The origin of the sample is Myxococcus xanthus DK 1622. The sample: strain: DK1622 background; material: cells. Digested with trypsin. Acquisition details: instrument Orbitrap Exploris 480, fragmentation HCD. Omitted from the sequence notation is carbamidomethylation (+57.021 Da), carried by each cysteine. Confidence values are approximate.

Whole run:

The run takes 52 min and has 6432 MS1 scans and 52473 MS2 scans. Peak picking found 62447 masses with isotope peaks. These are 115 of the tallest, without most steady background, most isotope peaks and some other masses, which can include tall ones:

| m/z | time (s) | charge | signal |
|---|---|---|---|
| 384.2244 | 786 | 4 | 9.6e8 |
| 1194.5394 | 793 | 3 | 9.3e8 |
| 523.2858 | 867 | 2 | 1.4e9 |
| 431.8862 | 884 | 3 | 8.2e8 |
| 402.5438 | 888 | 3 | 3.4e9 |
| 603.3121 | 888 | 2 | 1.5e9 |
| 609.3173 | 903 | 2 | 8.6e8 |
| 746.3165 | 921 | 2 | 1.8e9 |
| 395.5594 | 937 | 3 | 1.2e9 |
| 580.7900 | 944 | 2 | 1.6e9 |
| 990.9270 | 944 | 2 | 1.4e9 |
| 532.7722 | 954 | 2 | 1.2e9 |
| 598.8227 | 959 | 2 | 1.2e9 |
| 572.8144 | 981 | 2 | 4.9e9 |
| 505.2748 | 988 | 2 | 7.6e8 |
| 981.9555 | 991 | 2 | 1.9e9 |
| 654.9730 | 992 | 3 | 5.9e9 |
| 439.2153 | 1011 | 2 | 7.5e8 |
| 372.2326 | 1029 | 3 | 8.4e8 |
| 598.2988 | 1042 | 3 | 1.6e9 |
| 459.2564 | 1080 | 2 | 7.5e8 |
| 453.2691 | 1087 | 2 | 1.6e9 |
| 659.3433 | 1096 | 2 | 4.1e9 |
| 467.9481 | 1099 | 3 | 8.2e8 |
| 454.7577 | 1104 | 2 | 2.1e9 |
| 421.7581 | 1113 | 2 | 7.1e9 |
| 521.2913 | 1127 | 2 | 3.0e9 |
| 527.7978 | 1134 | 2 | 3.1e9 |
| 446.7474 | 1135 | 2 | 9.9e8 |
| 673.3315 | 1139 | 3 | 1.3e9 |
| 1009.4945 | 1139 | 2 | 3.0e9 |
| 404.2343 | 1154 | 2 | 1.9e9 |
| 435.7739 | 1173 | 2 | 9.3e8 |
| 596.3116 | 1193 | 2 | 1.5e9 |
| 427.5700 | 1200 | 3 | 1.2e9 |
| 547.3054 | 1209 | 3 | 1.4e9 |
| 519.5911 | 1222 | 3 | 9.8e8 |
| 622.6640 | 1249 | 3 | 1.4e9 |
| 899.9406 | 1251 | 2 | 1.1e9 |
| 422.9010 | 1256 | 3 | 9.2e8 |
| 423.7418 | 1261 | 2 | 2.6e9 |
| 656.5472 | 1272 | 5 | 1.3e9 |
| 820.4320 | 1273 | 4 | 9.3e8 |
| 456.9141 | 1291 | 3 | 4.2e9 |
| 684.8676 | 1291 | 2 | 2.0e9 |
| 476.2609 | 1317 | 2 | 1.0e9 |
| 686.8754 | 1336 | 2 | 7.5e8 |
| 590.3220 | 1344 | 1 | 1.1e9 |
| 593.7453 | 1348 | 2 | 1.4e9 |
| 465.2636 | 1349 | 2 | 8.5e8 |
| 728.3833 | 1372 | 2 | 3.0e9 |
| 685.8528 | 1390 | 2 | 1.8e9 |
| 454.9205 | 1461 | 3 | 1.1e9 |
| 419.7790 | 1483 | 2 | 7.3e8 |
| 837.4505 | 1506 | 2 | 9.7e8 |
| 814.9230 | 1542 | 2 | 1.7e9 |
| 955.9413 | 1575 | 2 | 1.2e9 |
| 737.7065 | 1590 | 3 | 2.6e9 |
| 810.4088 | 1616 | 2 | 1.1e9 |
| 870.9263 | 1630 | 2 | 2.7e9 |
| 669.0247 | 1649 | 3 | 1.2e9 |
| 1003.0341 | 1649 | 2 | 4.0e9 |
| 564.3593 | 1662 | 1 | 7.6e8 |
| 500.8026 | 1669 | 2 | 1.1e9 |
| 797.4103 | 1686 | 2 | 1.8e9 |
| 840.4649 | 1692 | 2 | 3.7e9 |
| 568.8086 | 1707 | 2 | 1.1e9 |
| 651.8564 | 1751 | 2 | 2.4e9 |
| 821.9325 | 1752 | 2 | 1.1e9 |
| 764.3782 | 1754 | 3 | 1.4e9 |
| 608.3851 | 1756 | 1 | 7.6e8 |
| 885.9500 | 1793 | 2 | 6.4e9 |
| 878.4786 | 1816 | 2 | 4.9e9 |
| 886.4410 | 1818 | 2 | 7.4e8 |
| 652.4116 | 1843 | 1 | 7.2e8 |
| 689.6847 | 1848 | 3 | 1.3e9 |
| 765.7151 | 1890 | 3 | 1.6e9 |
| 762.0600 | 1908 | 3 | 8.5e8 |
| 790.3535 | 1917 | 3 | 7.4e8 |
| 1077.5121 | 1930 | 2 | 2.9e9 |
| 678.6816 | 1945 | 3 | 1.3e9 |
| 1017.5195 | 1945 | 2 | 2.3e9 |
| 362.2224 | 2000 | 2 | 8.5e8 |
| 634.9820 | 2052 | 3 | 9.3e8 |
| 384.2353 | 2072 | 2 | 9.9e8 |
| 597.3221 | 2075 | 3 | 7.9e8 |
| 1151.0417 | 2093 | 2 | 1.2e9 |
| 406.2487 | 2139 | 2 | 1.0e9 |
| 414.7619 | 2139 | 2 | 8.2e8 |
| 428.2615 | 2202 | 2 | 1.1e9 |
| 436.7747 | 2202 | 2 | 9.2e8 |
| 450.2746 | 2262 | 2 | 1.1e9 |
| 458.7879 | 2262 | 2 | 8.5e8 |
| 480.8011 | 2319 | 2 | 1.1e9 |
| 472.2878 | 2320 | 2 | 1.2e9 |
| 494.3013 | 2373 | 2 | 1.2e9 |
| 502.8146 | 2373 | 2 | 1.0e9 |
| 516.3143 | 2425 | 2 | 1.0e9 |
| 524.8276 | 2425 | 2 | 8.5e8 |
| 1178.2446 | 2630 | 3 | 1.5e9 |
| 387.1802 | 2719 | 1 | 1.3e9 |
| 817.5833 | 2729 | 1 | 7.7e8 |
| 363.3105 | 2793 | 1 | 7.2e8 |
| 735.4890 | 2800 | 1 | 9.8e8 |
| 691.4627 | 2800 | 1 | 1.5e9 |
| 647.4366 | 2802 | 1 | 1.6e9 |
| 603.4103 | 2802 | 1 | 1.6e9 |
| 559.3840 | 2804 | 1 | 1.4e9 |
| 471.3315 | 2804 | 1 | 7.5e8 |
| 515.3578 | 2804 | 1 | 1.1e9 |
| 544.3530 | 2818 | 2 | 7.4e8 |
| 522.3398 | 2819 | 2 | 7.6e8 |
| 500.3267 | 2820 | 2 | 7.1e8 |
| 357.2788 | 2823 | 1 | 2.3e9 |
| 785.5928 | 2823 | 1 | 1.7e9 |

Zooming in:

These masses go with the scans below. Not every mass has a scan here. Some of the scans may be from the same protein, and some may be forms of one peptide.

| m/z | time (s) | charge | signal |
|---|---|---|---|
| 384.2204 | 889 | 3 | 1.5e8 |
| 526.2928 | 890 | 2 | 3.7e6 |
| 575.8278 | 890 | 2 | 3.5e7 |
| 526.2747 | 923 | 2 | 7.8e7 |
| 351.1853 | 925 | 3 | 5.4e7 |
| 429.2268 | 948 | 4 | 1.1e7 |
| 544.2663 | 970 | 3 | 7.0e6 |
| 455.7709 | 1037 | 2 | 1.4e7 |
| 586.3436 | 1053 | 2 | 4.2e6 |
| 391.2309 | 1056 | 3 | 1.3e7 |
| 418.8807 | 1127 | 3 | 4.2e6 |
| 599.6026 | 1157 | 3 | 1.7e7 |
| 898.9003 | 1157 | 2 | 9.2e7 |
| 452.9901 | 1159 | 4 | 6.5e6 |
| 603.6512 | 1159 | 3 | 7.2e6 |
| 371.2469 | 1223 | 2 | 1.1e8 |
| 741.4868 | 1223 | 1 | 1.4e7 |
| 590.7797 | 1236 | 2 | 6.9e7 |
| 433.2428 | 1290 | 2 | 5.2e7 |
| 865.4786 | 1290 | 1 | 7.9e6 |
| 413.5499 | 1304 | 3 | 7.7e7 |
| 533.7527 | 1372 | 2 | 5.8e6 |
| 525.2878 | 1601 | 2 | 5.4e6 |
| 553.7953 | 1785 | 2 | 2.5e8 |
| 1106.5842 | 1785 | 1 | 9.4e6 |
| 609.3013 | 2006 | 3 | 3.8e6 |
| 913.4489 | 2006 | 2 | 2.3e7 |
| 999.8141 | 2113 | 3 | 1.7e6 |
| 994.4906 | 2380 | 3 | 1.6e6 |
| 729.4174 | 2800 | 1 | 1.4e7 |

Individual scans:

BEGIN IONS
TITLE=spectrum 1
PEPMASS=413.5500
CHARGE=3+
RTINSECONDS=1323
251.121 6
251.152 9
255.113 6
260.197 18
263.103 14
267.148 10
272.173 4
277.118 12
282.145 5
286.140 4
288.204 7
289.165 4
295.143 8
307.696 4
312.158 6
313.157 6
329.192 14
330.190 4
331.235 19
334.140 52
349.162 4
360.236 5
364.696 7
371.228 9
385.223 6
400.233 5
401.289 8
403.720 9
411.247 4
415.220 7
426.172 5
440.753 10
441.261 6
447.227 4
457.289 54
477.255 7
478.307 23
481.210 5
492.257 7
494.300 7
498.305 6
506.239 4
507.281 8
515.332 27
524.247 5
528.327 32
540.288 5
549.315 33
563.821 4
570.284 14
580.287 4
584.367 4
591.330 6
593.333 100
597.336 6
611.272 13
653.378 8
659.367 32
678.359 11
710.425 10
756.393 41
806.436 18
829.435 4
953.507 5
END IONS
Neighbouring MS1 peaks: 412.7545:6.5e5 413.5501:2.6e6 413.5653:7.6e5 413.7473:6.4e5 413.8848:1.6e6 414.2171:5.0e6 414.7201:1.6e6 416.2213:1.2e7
Proposed sequence: VGEFFMAPGRK
How sure: 99%
From: FHA domain/TonB domain protein (MXAN_4867, Q1D2U8)
Peak assignments: y4 (457.289); GEF internal (334.140); y5 (528.327); y6 (659.367); y7 (806.436); y10^2 (570.284); y7^2 (403.720); y8^2 (477.255); y8 (953.507); y3 (360.236); GEFF internal (481.210); y6^2 (330.190); b3 (286.140)

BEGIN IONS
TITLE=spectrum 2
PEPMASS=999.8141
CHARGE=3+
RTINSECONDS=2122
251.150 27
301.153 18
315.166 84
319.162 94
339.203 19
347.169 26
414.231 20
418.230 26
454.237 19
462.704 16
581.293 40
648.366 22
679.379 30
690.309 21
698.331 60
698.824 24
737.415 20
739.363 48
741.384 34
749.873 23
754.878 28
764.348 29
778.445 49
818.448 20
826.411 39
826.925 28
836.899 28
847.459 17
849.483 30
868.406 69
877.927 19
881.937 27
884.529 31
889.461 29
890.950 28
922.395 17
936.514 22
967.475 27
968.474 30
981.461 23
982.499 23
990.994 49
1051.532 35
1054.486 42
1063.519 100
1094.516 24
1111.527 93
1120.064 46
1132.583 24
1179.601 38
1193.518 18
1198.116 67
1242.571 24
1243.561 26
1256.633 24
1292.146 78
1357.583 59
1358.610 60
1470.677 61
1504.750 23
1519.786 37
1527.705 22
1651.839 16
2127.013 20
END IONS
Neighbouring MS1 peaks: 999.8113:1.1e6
Proposed sequence: IHSVIEVASDGAM(+15.99)SIIDMGSVEGTYVN(+0.98)GK picked at isotope +1
How sure: 75%
Other candidates: other, probability 25%
From: FHA domain/TonB domain protein (MXAN_4867, Q1D2U8), if the peptide is right
Peak assignments: y3 (319.162); y11 (1111.527); y8 (868.406); y14 (1470.677); b14-18^2 (698.331); y13 (1357.583); b7 (778.445); y7 (739.363); y5 (581.293); b12 (1179.601); b8 (849.483); b6 (679.379); y9 isotope (968.474); b15-18^2 (754.878); b2 (251.150); y9 (967.475); y4 (418.230); y12 (1242.571); b9 (936.514); b17^2 (877.927); y3-18 (301.153)

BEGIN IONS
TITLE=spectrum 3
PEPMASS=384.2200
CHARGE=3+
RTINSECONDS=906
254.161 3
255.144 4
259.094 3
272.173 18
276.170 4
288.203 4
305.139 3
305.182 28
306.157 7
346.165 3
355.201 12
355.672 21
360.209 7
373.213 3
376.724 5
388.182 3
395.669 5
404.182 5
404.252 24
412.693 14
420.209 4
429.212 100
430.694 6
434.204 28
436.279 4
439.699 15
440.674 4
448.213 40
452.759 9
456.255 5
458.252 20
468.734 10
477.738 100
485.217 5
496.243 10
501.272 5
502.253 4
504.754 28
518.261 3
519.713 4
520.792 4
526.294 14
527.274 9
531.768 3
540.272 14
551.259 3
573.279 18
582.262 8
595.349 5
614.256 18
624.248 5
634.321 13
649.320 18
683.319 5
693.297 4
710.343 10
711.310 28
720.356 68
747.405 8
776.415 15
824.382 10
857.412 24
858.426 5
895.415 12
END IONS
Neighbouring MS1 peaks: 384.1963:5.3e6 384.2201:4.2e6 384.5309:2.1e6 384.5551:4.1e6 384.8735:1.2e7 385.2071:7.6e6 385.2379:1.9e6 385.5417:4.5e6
Proposed sequence: VFKGDSLVASK
How sure: 90%
From: FHA domain/TonB domain protein (MXAN_4867, Q1D2U8)
Peak assignments: y3 (305.182); y4 (404.252); y8 (776.415); y10^2 (526.294); b6 (634.321); y9^2 (452.759); b7 (747.405)
Looks chimeric with: AAIANHDWPR [z=3] - y2 (272.173); y3 (458.252); y4 (573.279); y5 (710.343); y6 (824.382); y7 (895.415)

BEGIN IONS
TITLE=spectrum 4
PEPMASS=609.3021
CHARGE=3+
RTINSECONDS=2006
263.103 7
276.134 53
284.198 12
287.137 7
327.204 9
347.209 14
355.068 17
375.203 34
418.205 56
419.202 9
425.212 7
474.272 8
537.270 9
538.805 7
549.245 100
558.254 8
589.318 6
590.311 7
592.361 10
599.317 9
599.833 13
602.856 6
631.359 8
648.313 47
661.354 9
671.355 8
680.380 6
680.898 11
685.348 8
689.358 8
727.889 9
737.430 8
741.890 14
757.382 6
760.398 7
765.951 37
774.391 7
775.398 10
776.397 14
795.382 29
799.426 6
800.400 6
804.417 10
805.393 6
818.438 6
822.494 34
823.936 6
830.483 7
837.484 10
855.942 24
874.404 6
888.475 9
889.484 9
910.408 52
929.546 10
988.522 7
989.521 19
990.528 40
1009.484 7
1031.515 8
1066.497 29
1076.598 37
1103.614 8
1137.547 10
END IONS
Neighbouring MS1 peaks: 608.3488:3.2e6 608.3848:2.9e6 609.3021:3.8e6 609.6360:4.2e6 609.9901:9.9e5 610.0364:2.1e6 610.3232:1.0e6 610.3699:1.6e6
Proposed sequence: GAFVVGSAAGVDFVMGDAR
How sure: 99%
From: FHA domain/TonB domain protein (MXAN_4867, Q1D2U8)
Peak assignments: y5 (549.245); y4 (418.205); b3 (276.134); y8 (910.408); y6 (648.313); b4 (375.203); y10 (1066.497); y7 (795.382); a4 (347.209); b5 (474.272); b8-18 (671.355); b8 (689.358); b12 (1031.515); b9 (760.398); DF internal (263.103); y9 (1009.484); GSAA internal (287.137)

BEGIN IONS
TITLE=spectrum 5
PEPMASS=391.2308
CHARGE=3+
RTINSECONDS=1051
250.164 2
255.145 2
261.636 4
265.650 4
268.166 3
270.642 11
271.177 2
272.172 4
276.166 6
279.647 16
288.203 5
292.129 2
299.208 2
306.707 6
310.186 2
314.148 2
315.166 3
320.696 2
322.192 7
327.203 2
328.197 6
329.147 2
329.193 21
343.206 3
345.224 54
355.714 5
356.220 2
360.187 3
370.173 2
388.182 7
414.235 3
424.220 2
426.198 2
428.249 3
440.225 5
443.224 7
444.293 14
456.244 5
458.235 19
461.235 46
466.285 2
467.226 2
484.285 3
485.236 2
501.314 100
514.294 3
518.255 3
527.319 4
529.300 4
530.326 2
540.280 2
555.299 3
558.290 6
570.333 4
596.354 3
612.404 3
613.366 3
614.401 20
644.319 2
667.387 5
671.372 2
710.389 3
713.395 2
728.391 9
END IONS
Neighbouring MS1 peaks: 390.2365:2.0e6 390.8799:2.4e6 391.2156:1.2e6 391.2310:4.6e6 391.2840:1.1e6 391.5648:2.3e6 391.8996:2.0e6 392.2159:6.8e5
Proposed sequence: TKSSGPLGVGLR
How sure: 99%
From: FHA domain/TonB domain protein (MXAN_4867, Q1D2U8)
Peak assignments: y5 (501.314); y3 (345.224); b5 (461.235); y6 (614.401); b6^2 (279.647); y4 (444.293); b6-18^2 (270.642); b8 (728.391); b5-18 (443.224); b6 (558.290); y3-17 (328.197); y2 (288.203); b8-18 (710.389); b9^2 (414.235); y5-17 (484.285); KSSG internal (360.187); GPL internal (268.166); LGVG internal (327.203); b6-18 (540.280); b7 (671.372); SSGP internal (329.147); y2-17 (271.177)
Looks chimeric with: VKGELWEGPR [z=3] - y2 (272.172); y3 (329.193); y4 (458.235); b5 (527.319); y5 (644.319); b6 (713.395)

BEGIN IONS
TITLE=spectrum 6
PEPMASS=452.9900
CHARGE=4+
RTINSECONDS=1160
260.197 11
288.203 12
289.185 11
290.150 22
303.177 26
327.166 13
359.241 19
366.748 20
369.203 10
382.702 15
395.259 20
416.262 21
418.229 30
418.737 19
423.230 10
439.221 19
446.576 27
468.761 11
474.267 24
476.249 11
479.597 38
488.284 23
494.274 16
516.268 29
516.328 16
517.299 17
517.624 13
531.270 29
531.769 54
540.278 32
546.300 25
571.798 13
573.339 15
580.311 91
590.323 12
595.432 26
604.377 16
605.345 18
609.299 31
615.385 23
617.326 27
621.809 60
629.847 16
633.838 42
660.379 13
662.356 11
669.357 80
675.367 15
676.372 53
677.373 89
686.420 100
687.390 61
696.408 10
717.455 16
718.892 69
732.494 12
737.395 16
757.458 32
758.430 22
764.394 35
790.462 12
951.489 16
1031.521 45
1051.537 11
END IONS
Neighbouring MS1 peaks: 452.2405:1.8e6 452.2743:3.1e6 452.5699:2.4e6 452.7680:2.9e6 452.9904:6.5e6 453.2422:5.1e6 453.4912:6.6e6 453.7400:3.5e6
Proposed sequence: GDSLVASKDYERDIIK
How sure: 99%
From: FHA domain/TonB domain protein (MXAN_4867, Q1D2U8)
Peak assignments: y11^2 (669.357); y12^2 (718.892); y10^2 (633.838); y12^3 (479.597); y11^3 (446.576); y14^3 (546.300); y9^2 (590.323); y7^2 (468.761); y8 (1051.537); y2 (260.197)

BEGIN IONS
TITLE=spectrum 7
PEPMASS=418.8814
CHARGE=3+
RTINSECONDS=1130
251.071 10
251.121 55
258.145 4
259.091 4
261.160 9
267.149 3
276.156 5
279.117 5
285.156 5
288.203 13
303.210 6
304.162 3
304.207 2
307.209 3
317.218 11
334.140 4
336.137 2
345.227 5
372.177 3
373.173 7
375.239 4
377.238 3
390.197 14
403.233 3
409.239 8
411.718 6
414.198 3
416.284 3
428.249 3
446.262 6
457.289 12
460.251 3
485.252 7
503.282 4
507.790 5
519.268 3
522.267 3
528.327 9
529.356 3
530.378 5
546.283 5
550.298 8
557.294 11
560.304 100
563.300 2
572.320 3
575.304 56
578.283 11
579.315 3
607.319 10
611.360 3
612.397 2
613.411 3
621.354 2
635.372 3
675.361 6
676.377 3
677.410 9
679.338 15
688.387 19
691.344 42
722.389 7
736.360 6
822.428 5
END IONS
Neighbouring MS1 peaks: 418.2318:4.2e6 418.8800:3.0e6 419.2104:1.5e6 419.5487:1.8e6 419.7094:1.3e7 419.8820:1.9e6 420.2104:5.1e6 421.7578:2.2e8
Compared with scan 1, the neutral mass is about 15.99 Da heavier. The peaks in common include scan 1's y4 and y5. Shifted by that mass, divided by the ion's charge: scan 1's y6 to 675.361, y7 to 822.428, y7^2 to 411.718, y8^2 to 485.252, y10^2 to 578.283.
Proposed sequence: VGEFFM(+15.99)APGRK
How sure: 90%
From: FHA domain/TonB domain protein (MXAN_4867, Q1D2U8)
Peak assignments: y4 (457.289); y10^2 (578.283); y5 (528.327); y8^2 (485.252); y6 (675.361); y2 (303.210); y7^2 (411.718); y7 (822.428); y10-64^2 (546.283); a3 (258.145); y6-64 (611.360)
Looks chimeric with: FMGINEK [z=2] - y2 (276.156); b2 (279.117); b3 (336.137); y3 (390.197); y4 (503.282); y5 (560.304); y6 (691.344)

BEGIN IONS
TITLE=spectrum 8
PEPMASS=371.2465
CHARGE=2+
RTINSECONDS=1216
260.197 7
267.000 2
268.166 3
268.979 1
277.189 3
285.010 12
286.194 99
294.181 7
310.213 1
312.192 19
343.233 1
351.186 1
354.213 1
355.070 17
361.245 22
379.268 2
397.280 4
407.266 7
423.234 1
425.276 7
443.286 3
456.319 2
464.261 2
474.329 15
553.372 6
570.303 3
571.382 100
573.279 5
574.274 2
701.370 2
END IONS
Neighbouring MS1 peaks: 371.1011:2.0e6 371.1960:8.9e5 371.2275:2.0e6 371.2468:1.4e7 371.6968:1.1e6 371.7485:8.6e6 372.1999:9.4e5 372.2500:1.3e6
Proposed sequence: AVPLTLK
How sure: 98%
From: FHA domain/TonB domain protein (MXAN_4867, Q1D2U8)
Peak assignments: y5 (571.382); y5^2 (286.194); y3 (361.245); PLT internal (312.192); y4 (474.329); y2 (260.197); PLT-18 internal (294.181); PLTL internal (425.276); y5-18 (553.372); y5-18^2 (277.189); b3 (268.166); y4-18 (456.319); y3-18 (343.233); VPL internal (310.213)

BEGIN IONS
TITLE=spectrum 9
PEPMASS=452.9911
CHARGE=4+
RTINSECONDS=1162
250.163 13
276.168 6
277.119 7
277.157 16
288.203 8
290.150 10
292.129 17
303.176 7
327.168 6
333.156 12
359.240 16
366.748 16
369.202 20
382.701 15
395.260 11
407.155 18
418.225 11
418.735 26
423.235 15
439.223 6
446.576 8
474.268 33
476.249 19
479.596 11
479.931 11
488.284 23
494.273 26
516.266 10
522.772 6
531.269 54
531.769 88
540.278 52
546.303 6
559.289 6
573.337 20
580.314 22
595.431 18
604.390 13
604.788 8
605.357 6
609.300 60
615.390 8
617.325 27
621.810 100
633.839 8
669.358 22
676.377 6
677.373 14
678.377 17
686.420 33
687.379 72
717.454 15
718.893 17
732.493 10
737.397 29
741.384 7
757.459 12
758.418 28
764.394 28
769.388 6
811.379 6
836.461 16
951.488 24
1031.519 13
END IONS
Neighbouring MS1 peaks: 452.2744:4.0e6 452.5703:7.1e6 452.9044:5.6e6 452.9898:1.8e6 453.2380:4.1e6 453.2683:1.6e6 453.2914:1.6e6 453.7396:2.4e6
The same precursor as scan 6 and at about the same time. Recurring here: scan 6's y10^2, y11^2, y11^3, y12^2, y12^3 and y14^3.
Proposed sequence: GDSLVASKDYERDIIK
How sure: 90%
From: FHA domain/TonB domain protein (MXAN_4867, Q1D2U8)
Peak assignments: y11^2 (669.358); y12^2 (718.893); y12^3 isotope (479.931); y12^3 (479.596); y10^2 (633.839); y11^3 (446.576); b8-17 (741.384); y14^3 (546.303)

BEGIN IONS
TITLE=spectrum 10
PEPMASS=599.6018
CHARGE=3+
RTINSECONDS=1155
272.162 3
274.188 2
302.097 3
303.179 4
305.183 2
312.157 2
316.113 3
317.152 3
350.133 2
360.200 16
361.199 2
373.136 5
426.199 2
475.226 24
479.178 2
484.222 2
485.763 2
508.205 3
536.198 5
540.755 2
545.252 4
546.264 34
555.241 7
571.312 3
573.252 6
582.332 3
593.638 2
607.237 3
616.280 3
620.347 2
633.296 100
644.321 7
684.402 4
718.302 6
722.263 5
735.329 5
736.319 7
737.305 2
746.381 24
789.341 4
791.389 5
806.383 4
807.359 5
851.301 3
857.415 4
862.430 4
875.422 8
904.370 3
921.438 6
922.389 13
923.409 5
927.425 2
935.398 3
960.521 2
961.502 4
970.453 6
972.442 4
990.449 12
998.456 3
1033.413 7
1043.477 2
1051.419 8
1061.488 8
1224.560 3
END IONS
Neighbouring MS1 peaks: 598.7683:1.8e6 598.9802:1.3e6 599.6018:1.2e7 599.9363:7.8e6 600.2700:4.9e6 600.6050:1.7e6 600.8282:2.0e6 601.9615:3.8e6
Proposed sequence: TVAGDEYADELSADNAR
How sure: 99%
From: FHA domain/TonB domain protein (MXAN_4867, Q1D2U8)
Peak assignments: y6 (633.296); y5 (546.264); y4 (475.226); y7 (746.381); y3 (360.200); b9 (922.389); y9 (990.449); b10 (1051.419); y10 (1061.488); y8 (875.422); b7 (736.319); b10-18 (1033.413); b6-18 (555.241); b6 (573.252); b7-18 (718.302); b8 (807.359); AGDE internal (373.136); b8-18 (789.341); y9-18 (972.442); y8-18 (857.415); GDE internal (302.097); y11 (1224.560); ADE internal (316.113); y6^2 (317.152); b3 (272.162); b9-18 (904.370); b5-18 (426.199); YAD internal (350.133); y10-18 (1043.477); DEYA internal (479.178)

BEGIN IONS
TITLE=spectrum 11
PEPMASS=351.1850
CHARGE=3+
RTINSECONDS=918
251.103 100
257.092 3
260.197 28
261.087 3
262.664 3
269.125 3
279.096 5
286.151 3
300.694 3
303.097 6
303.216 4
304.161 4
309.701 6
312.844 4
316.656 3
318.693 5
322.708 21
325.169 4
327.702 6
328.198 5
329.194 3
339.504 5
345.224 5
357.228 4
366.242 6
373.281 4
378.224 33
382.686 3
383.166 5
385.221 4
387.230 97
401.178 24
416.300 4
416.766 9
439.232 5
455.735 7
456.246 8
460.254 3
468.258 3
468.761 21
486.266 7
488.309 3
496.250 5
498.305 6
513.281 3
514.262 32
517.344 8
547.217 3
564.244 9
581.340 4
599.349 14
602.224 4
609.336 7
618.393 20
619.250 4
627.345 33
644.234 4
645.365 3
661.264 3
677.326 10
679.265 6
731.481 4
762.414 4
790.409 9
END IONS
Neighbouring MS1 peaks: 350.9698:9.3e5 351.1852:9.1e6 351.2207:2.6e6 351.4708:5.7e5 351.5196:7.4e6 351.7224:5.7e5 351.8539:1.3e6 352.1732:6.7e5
Proposed sequence: DYERDIIK
How sure: 99%
From: FHA domain/TonB domain protein (MXAN_4867, Q1D2U8)
Peak assignments: a2 (251.103); y6^2 (387.230); y6-18^2 (378.224); ERDI internal (514.262); y2 (260.197); ERD internal (401.178); y7^2 (468.761); y5^2 (322.708); b4 (564.244); b5 (679.265); RDII internal (498.305); ERD-18 internal (383.166); b2 (279.096); y7^3 (312.844); y3 (373.281); RDI internal (385.221); b2-18 (261.087); y4 (488.309); ER internal (286.151); b5-18 (661.264); b4-17 (547.217)
Looks chimeric with: KQAQITLTTIKR [z=4] - y2 (303.216); b3 (328.198); y3 (416.300); y4 (517.344); y5 (618.393); y6 (731.481)

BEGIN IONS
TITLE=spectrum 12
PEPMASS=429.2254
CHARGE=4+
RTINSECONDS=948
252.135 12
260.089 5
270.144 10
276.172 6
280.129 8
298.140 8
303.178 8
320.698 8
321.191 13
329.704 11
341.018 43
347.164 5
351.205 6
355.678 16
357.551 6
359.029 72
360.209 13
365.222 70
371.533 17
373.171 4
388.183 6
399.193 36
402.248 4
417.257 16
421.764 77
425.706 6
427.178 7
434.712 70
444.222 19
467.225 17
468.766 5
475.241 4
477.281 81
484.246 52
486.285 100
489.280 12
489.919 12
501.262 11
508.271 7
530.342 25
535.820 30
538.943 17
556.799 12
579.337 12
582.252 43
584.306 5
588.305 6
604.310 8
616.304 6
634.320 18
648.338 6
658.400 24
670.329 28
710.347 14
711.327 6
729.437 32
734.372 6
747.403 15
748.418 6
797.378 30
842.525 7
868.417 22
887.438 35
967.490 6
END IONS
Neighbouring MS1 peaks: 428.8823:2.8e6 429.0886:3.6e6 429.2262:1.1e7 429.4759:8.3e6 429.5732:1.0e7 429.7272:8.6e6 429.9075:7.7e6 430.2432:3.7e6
Relative to scan 3, the neutral mass is about 563.23 Da heavier. The peaks in common include that scan's b6 and b7. Moved by the same mass, divided by the ion's charge: that scan's y3 to 868.417 (y7 here), y4 to 967.490 (y8 here), y9^2 to 734.372 (y13^2 here).
Proposed sequence: VFKGDSLVASKDYER
How sure: 99%
From: FHA domain/TonB domain protein (MXAN_4867, Q1D2U8)
Peak assignments: y7^2 (434.712); y8^2 (484.246); y4 (582.252); y6^2 (399.193); y6 (797.378); y12^2 (670.329); y7 (868.417); b6 (634.320); y14^3 (538.943); y3 (467.225); y5^2 (355.678); b7 (747.403); y5 (710.347); y13^3 (489.919); y8 (967.490); y7-18^2 (425.706); KGDS internal (388.183); b6-18 (616.304); y13^2 (734.372); y5-17^2 (347.164); y10^2 (584.306); GDS internal (260.089); GDSL internal (373.171); y8-18^2 (475.241)
Looks chimeric with: ESVELAQINKR [z=3] - y3 (417.257); y4 (530.342); y5 (658.400); y6 (729.437); y7 (842.525)

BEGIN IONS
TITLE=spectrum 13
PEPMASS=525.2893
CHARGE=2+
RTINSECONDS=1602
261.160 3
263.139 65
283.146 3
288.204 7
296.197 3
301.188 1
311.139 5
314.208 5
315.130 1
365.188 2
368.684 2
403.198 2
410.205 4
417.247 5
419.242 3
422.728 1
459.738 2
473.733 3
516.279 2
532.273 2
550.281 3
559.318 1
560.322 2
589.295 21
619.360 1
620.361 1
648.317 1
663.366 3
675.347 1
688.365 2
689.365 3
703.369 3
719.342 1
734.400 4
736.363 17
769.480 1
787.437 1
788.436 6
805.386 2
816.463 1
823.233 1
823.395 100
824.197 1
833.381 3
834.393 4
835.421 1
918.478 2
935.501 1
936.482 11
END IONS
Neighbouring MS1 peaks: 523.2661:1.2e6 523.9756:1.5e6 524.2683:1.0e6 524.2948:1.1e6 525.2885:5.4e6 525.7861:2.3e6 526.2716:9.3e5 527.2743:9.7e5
Proposed sequence: LLSFGDEIR
How sure: 90%
From: FHA domain/TonB domain protein (MXAN_4867, Q1D2U8)
Peak assignments: y7 (823.395); y5 (589.295); y6 (736.363); y8 (936.482); y2 (288.204); y3 (417.247); b3 (314.208); b3-18 (296.197); y7-18 (805.386); p-18^2 (516.279); y4 (532.273); y8-18 (918.478); y8-18^2 (459.738); y6^2 (368.684); y7-18^2 (403.198); y6-17 (719.342)

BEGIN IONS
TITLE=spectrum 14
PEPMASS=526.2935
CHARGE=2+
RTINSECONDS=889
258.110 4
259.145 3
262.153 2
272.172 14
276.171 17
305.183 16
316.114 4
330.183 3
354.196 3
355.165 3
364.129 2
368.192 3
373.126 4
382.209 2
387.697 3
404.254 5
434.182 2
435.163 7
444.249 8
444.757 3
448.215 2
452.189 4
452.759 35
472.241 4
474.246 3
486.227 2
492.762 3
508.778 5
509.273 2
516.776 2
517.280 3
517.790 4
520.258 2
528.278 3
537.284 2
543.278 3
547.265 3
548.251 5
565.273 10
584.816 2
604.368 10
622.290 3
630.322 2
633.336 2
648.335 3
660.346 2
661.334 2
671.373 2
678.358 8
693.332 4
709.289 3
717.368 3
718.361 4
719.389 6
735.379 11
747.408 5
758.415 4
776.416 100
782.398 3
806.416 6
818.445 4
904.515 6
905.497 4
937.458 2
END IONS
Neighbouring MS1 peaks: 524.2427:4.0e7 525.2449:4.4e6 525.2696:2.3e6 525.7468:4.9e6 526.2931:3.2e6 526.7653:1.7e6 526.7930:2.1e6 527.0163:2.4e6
Against scan 3, this peptide measures about 99.07 Da lighter. The two peak together, so the shorter may have broken off the longer in the ion source. Recurring here: that scan's y3, y4, y8 and y9^2. Shifted by that mass: that scan's b7 to 648.335 (b6 here).
Proposed sequence: FKGDSLVASK
How sure: 99%
From: FHA domain/TonB domain protein (MXAN_4867, Q1D2U8)
Peak assignments: y8 (776.416); y9^2 (452.759); b2 (276.171); y3 (305.183); y6 (604.368); y9-17^2 (444.249); y7 (719.389); y9 (904.515); b7 (747.408); y4 (404.254); y8-18 (758.415); b8 (818.445); p-18^2 (517.280); b6 (648.335); b2-17 (259.145); b4 (448.215); b6-18 (630.322)

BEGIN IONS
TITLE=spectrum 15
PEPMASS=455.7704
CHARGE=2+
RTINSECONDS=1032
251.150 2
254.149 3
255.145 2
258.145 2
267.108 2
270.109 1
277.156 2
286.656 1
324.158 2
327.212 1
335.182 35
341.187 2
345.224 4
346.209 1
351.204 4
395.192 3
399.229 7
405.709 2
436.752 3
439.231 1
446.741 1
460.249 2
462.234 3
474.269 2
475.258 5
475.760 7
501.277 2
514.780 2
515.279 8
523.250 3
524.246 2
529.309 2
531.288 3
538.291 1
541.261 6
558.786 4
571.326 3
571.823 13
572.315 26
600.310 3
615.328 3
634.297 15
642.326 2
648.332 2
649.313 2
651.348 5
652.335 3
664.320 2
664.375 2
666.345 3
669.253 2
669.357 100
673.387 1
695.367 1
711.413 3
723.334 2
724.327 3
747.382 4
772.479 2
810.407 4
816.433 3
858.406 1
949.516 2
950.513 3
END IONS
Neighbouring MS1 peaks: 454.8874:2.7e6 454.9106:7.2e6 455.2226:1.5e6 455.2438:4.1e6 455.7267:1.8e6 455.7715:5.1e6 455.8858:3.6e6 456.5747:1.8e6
Proposed sequence: IKPPEAQK
How sure: 99%
From: FHA domain/TonB domain protein (MXAN_4867, Q1D2U8)
Peak assignments: y6 (669.357); y6^2 (335.182); y7^2 (399.229); y4 (475.258); y6-18 (651.348); PPEAQ internal (523.250); y6-17 (652.335); PPEA internal (395.192); PPE internal (324.158); y2-17 (258.145); y3 (346.209); y5^2 (286.656)

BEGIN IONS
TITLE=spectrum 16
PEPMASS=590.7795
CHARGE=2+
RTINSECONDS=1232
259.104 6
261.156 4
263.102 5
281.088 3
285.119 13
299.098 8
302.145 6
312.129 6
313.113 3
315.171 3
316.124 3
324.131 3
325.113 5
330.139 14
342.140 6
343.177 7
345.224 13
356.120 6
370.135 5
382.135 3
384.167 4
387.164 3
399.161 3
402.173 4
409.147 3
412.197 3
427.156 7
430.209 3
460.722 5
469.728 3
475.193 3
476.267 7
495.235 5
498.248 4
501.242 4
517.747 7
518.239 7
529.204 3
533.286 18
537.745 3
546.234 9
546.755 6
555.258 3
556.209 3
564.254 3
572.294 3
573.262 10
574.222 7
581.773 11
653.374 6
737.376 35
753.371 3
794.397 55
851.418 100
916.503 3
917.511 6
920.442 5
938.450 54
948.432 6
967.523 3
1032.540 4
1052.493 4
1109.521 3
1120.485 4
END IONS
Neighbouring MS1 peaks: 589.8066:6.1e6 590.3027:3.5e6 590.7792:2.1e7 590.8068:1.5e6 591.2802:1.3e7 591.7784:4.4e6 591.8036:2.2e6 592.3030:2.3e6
Proposed sequence: AGNSGGFGGMGLR
How sure: 99%
From: FHA domain/TonB domain protein (MXAN_4867, Q1D2U8)
Peak assignments: y9 (851.418); y8 (794.397); y10 (938.450); y7 (737.376); y5 (533.286); b4 (330.139); y3 (345.224); p-18^2 (581.773); y11-18^2 (517.747); y4 (476.267); y11-17^2 (518.239); b7-17 (574.222); b6-17 (427.156); b4-18 (312.129); GNS internal (259.104); a4 (302.145); b5-17 (370.135); y10-18^2 (460.722); y10-18 (920.442); y11 (1052.493); b4-17 (313.113); y12^2 (555.258); y10^2 (469.728); y12 (1109.521); b5 (387.164); GNSG internal (316.124)

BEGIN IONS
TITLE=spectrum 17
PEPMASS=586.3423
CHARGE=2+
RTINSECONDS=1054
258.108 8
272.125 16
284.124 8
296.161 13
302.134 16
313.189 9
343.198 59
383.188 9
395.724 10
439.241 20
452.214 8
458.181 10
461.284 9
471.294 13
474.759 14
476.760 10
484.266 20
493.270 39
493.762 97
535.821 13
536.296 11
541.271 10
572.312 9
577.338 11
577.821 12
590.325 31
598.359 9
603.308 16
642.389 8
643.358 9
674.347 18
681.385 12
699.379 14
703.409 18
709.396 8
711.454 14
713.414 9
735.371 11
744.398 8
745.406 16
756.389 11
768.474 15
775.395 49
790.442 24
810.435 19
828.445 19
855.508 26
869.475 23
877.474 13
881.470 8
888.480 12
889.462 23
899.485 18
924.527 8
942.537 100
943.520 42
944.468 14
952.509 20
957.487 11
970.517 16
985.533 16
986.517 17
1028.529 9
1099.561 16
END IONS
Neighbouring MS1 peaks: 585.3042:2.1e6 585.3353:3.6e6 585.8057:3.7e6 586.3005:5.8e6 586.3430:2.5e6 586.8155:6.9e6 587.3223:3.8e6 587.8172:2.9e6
Proposed sequence: TKSSGPLGVGLR
How sure: 90%
From: FHA domain/TonB domain protein (MXAN_4867, Q1D2U8)
Peak assignments: y10 (942.537); y9 (855.508); b9-17 (810.435); y8 (768.474); y7 (711.454); y11^2 (535.821); p-18^2 (577.338); y10-18 (924.527)
Looks chimeric with: GEPLTAGEIER [z=2] - b3 (284.124); y5 (603.308); y6 (674.347); y7 (775.395); y8 (888.480); y9 (985.533)

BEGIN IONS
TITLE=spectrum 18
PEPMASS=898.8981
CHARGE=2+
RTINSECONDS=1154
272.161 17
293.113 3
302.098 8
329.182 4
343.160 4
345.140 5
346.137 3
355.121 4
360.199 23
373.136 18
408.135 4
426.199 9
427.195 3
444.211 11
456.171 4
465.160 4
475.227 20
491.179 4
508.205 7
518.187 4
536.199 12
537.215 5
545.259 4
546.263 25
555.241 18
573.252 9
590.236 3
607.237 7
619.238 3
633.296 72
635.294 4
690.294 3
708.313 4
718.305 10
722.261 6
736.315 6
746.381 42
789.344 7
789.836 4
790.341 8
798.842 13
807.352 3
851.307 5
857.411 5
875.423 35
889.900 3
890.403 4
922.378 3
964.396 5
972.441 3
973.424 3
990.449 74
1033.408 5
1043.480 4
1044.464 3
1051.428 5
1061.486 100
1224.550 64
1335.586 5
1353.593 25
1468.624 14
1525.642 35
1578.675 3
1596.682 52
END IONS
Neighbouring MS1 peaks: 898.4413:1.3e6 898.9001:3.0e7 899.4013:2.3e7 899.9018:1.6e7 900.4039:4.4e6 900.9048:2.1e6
Same neutral mass as scan 10, in a different charge state and at about the same time. Shared peaks include that scan's y4, y5, y6, y7, y8, y9, y10 and y11.
Proposed sequence: TVAGDEYADELSADNAR
How sure: 99%
From: FHA domain/TonB domain protein (MXAN_4867, Q1D2U8)
Peak assignments: y10 (1061.486); y9 (990.449); y6 (633.296); y11 (1224.550); y15 (1596.682); y7 (746.381); y14 (1525.642); y8 (875.423); y12 (1353.593); y5 (546.263); y3 (360.199); y4 (475.227); AGDE internal (373.136); b6-18 (555.241); b3 (272.161); y13 (1468.624); y15^2 (798.842); b5 (444.211); b7-18 (718.305); b5-18 (426.199); b6 (573.252); GDE internal (302.098); b8-18 (789.344); b7 (736.315); y12-18 (1335.586); b10 (1051.428); b10-18 (1033.408); y8-18 (857.411); p-18^2 isotope (890.403); y15-18^2 (789.836); y10-18 (1043.480); b4 (329.182); VAGD internal (343.160); a6 (545.259); GDEY internal (465.160); b9 (922.378); b8 (807.352); y10-17 (1044.464); y9-18 (972.441); y9-17 (973.424); y15-18 (1578.675); p-18^2 (889.900); EY internal (293.113)

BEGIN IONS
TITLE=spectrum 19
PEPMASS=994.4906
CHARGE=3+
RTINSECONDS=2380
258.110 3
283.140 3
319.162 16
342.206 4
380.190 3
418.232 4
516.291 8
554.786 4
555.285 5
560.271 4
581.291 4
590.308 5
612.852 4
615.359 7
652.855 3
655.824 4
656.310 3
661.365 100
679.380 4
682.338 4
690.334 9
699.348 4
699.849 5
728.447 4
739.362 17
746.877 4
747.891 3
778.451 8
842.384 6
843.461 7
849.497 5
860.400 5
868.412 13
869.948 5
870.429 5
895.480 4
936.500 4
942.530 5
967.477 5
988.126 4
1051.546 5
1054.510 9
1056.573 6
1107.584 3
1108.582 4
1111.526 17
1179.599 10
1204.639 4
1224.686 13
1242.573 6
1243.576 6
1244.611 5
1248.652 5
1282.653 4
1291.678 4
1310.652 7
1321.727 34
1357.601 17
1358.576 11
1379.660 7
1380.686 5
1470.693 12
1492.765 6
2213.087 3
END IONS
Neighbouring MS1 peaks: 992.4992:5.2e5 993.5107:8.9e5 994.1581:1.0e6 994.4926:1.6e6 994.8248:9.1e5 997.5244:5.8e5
Proposed sequence: IHSVIEVASDGAMSIIDMGSVEGTYVN(+0.98)GK picked at isotope +1
How sure: 90%
From: FHA domain/TonB domain protein (MXAN_4867, Q1D2U8)
Peak assignments: b6-18 (661.365); y7 (739.362); y13 (1357.601); y11 (1111.526); y3 (319.162); y8 (868.412); y14 (1470.693); b12 (1179.599); y10 (1054.510); b14-18^2 (690.334); b7 (778.451); b13 (1310.652); b14-18 (1379.660); y12 isotope (1243.576); b15-18 (1492.765); y12 (1242.573); y9 (967.477); b8 (849.497); b17^2 (869.948); b12^2 (590.308); b10 (1051.546); b14^2 isotope (699.849); b11^2 isotope (555.285); b14^2 (699.348); b15-18^2 (746.877); b6 (679.380); b13^2 (655.824); b11 (1108.582); y4 (418.232); b11^2 (554.786); a13 (1282.653); y6 (682.338); b9 (936.500); VIE internal (342.206); p-18^3 (988.126); y5 (581.291)

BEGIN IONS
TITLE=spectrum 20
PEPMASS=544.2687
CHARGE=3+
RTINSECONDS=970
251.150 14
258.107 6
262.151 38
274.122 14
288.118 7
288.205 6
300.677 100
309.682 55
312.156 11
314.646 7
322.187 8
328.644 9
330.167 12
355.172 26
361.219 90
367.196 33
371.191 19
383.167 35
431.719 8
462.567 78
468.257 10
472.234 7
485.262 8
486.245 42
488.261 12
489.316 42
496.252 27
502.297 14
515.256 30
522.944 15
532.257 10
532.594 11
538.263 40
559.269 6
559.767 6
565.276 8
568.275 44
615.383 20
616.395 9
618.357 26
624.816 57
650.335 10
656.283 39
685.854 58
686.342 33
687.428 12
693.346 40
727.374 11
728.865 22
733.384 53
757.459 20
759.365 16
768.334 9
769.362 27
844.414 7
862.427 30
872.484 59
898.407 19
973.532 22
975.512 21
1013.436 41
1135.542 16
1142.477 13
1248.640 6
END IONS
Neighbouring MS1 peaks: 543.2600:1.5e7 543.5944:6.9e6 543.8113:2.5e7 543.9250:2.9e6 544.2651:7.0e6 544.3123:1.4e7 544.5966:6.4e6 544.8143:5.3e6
Proposed sequence: SSAHLCLEDEKVSR
How sure: 99%
From: FHA domain/TonB domain protein (MXAN_4867, Q1D2U8)
Peak assignments: y5-18^2 (300.677); y3 (361.219); y11^3 (462.567); y10^2 (624.816); y5^2 (309.682); y6 (733.384); y9^2 (568.275); y4 (489.316); y12^3 (486.245); b9 (1013.436); y11^2 (693.346); p-18^3 (538.263); b6 (656.283); y2 (262.151); b4 (383.167); y6^2 (367.196); y13^3 (515.256); y7 (862.427); b5 (496.252); b7 (769.362); a4 (355.172); y5 (618.357); y12^2 (728.865); y8 (975.512); b8 (898.407); y9 (1135.542); LC internal (274.122); HL internal (251.150); b10 (1142.477); y8^2 (488.261); a5 (468.257); b6^2 (328.644); AHL internal (322.187); y7^2 (431.719); y7-18 (844.414); y9-17^2 (559.767); y9-18^2 (559.269)

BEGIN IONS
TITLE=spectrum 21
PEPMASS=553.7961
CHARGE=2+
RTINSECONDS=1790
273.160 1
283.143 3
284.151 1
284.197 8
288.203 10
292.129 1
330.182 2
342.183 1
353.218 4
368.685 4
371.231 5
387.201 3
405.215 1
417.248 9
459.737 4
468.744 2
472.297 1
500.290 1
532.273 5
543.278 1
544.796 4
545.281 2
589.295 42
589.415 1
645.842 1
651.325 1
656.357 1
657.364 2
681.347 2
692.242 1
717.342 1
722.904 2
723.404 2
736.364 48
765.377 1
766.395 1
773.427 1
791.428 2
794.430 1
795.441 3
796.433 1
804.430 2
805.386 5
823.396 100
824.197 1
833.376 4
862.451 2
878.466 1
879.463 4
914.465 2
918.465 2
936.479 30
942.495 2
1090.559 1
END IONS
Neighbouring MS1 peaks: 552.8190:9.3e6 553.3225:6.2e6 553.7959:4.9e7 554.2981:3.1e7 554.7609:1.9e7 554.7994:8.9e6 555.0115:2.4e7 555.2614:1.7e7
Compared with scan 13, the neutral mass is about 57.01 Da heavier. The peaks in common include scan 13's y2, y3, y4, y5, y6, y6^2, y7 and y8. Shifted by that mass: that scan's b3 to 371.231 (b4 here).
Proposed sequence: GLLSFGDEIR
How sure: 99%
From: FHA domain/TonB domain protein (MXAN_4867, Q1D2U8)
Peak assignments: y7 (823.396); y6 (736.364); y5 (589.295); y8 (936.479); y2 (288.203); y3 (417.248); b3 (284.197); y4 (532.273); b4 (371.231); y7-18 (805.386); y6^2 (368.685); b4-18 (353.218); y8-18^2 (459.737); p-18^2 (544.796); y8-18 (918.465); b9-18 (914.465); y8^2 (468.744); p-17^2 (545.281); SFG internal (292.129); LSFG internal (405.215); b5-18 (500.290)

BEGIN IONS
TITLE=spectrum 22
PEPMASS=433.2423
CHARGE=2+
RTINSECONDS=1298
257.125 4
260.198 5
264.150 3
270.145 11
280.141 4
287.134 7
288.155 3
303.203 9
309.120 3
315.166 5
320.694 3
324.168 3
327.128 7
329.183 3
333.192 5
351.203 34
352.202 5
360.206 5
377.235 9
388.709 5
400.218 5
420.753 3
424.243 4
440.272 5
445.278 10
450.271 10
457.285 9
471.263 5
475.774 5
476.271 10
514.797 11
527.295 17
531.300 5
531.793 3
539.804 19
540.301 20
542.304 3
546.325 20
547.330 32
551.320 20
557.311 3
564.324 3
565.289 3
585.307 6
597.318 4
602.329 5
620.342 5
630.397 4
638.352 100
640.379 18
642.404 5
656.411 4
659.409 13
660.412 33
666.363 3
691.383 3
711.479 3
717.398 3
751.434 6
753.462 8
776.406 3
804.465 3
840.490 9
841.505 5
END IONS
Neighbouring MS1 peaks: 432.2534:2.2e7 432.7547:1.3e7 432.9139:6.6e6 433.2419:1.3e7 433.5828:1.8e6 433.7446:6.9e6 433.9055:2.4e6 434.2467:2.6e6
Proposed sequence: GGISTVFGK
How sure: 99%
From: FHA domain/TonB domain protein (MXAN_4867, Q1D2U8)
Peak assignments: y6 (638.352); y3 (351.203); y5 (551.320); STV-18 internal (270.145); y4 (450.271); y7 (751.434); b4 (315.166); y3-18 (333.192); y6-18 (620.342); STV internal (288.155)
Looks chimeric with: SIQQSLLSHVGK [z=3] - y3 (303.203); b3 (329.183); y5 (527.295); y6 (640.379); y7 (753.462); y8 (840.490)

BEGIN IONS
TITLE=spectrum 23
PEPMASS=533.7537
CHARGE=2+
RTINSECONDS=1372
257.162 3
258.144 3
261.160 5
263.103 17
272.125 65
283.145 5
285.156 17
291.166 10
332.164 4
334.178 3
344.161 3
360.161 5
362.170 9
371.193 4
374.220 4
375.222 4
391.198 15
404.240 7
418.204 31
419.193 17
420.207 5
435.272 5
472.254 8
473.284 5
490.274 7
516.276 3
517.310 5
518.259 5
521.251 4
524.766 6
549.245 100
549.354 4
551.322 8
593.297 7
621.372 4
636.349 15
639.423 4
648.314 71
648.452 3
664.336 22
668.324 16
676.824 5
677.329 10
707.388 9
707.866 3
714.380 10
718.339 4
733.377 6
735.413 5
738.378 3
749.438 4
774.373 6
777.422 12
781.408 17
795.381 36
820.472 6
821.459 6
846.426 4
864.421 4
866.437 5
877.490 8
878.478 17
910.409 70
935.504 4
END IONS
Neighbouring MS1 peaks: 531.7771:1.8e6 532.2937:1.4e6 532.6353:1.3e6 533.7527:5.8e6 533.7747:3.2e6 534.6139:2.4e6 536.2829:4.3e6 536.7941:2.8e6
Relative to scan 4, the neutral mass is about 759.39 Da lighter. Shared peaks include scan 4's y4, y5, y6, y7 and y8. Shifted by that mass: that scan's b12 to 272.125 (b3 here).
Proposed sequence: GVDFVMGDAR
How sure: 99%
From: FHA domain/TonB domain protein (MXAN_4867, Q1D2U8)
Peak assignments: y5 (549.245); y6 (648.314); y8 (910.409); b3 (272.125); y7 (795.381); y4 (418.204); b4 (419.193); DF internal (263.103); a4 (391.198); VDF internal (362.170); b5 (518.259)

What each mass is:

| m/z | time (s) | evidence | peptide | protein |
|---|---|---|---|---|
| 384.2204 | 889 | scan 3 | VFKGDSLVASK | FHA domain/TonB domain protein (Q1D2U8) |
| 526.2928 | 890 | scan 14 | FKGDSLVASK | FHA domain/TonB domain protein (Q1D2U8) |
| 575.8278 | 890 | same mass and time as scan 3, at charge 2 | VFKGDSLVASK | FHA domain/TonB domain protein (Q1D2U8) |
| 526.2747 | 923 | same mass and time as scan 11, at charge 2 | DYERDIIK | FHA domain/TonB domain protein (Q1D2U8) |
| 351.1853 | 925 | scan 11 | DYERDIIK | FHA domain/TonB domain protein (Q1D2U8) |
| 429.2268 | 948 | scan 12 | VFKGDSLVASKDYER | FHA domain/TonB domain protein (Q1D2U8) |
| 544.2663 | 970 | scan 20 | SSAHLCLEDEKVSR | FHA domain/TonB domain protein (Q1D2U8) |
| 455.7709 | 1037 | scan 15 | IKPPEAQK | FHA domain/TonB domain protein (Q1D2U8) |
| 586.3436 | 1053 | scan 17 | TKSSGPLGVGLR | FHA domain/TonB domain protein (Q1D2U8) |
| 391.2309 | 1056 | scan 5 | TKSSGPLGVGLR | FHA domain/TonB domain protein (Q1D2U8) |
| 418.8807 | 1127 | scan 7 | VGEFFM(+15.99)APGRK | FHA domain/TonB domain protein (Q1D2U8) |
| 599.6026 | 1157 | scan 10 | TVAGDEYADELSADNAR | FHA domain/TonB domain protein (Q1D2U8) |
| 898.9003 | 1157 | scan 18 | TVAGDEYADELSADNAR | FHA domain/TonB domain protein (Q1D2U8) |
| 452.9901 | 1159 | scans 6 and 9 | GDSLVASKDYERDIIK | FHA domain/TonB domain protein (Q1D2U8) |
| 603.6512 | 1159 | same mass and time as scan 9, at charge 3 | GDSLVASKDYERDIIK | FHA domain/TonB domain protein (Q1D2U8) |
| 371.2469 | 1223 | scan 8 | AVPLTLK | FHA domain/TonB domain protein (Q1D2U8) |
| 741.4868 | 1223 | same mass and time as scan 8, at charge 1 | AVPLTLK | FHA domain/TonB domain protein (Q1D2U8) |
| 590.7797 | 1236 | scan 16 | AGNSGGFGGMGLR | FHA domain/TonB domain protein (Q1D2U8) |
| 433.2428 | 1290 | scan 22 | GGISTVFGK | FHA domain/TonB domain protein (Q1D2U8) |
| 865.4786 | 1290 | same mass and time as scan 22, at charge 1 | GGISTVFGK | FHA domain/TonB domain protein (Q1D2U8) |
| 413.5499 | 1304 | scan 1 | VGEFFMAPGRK | FHA domain/TonB domain protein (Q1D2U8) |
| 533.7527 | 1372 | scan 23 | GVDFVMGDAR | FHA domain/TonB domain protein (Q1D2U8) |
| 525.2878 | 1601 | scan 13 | LLSFGDEIR | FHA domain/TonB domain protein (Q1D2U8) |
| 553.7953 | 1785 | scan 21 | GLLSFGDEIR | FHA domain/TonB domain protein (Q1D2U8) |
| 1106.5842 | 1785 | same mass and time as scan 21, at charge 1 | GLLSFGDEIR | FHA domain/TonB domain protein (Q1D2U8) |
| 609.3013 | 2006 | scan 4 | GAFVVGSAAGVDFVMGDAR | FHA domain/TonB domain protein (Q1D2U8) |
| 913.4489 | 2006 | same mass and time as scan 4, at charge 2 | GAFVVGSAAGVDFVMGDAR | FHA domain/TonB domain protein (Q1D2U8) |
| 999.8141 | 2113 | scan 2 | IHSVIEVASDGAM(+15.99)SIIDMGSVEGTYVN(+0.98)GK picked at isotope +1 (uncertain) | FHA domain/TonB domain protein (Q1D2U8), if the peptide is right |
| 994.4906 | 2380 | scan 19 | IHSVIEVASDGAMSIIDMGSVEGTYVN(+0.98)GK picked at isotope +1 | FHA domain/TonB domain protein (Q1D2U8) |
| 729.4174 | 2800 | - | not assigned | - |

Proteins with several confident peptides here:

- Scans 1, 3, 4, 5, 6, 7, 8, 9, 10, 11, 12, 13, 14, 15, 16, 17, 18, 19, 20, 21, 22 and 23: 18 peptides of FHA domain/TonB domain protein (MXAN_4867, Q1D2U8). These scans cover residues 2-27, 32-74, 79-88, 186-197, 205-234, 351-367, 373-380, 447-455 and 474-486 of its 640 residues. Scan 2 may belong here too.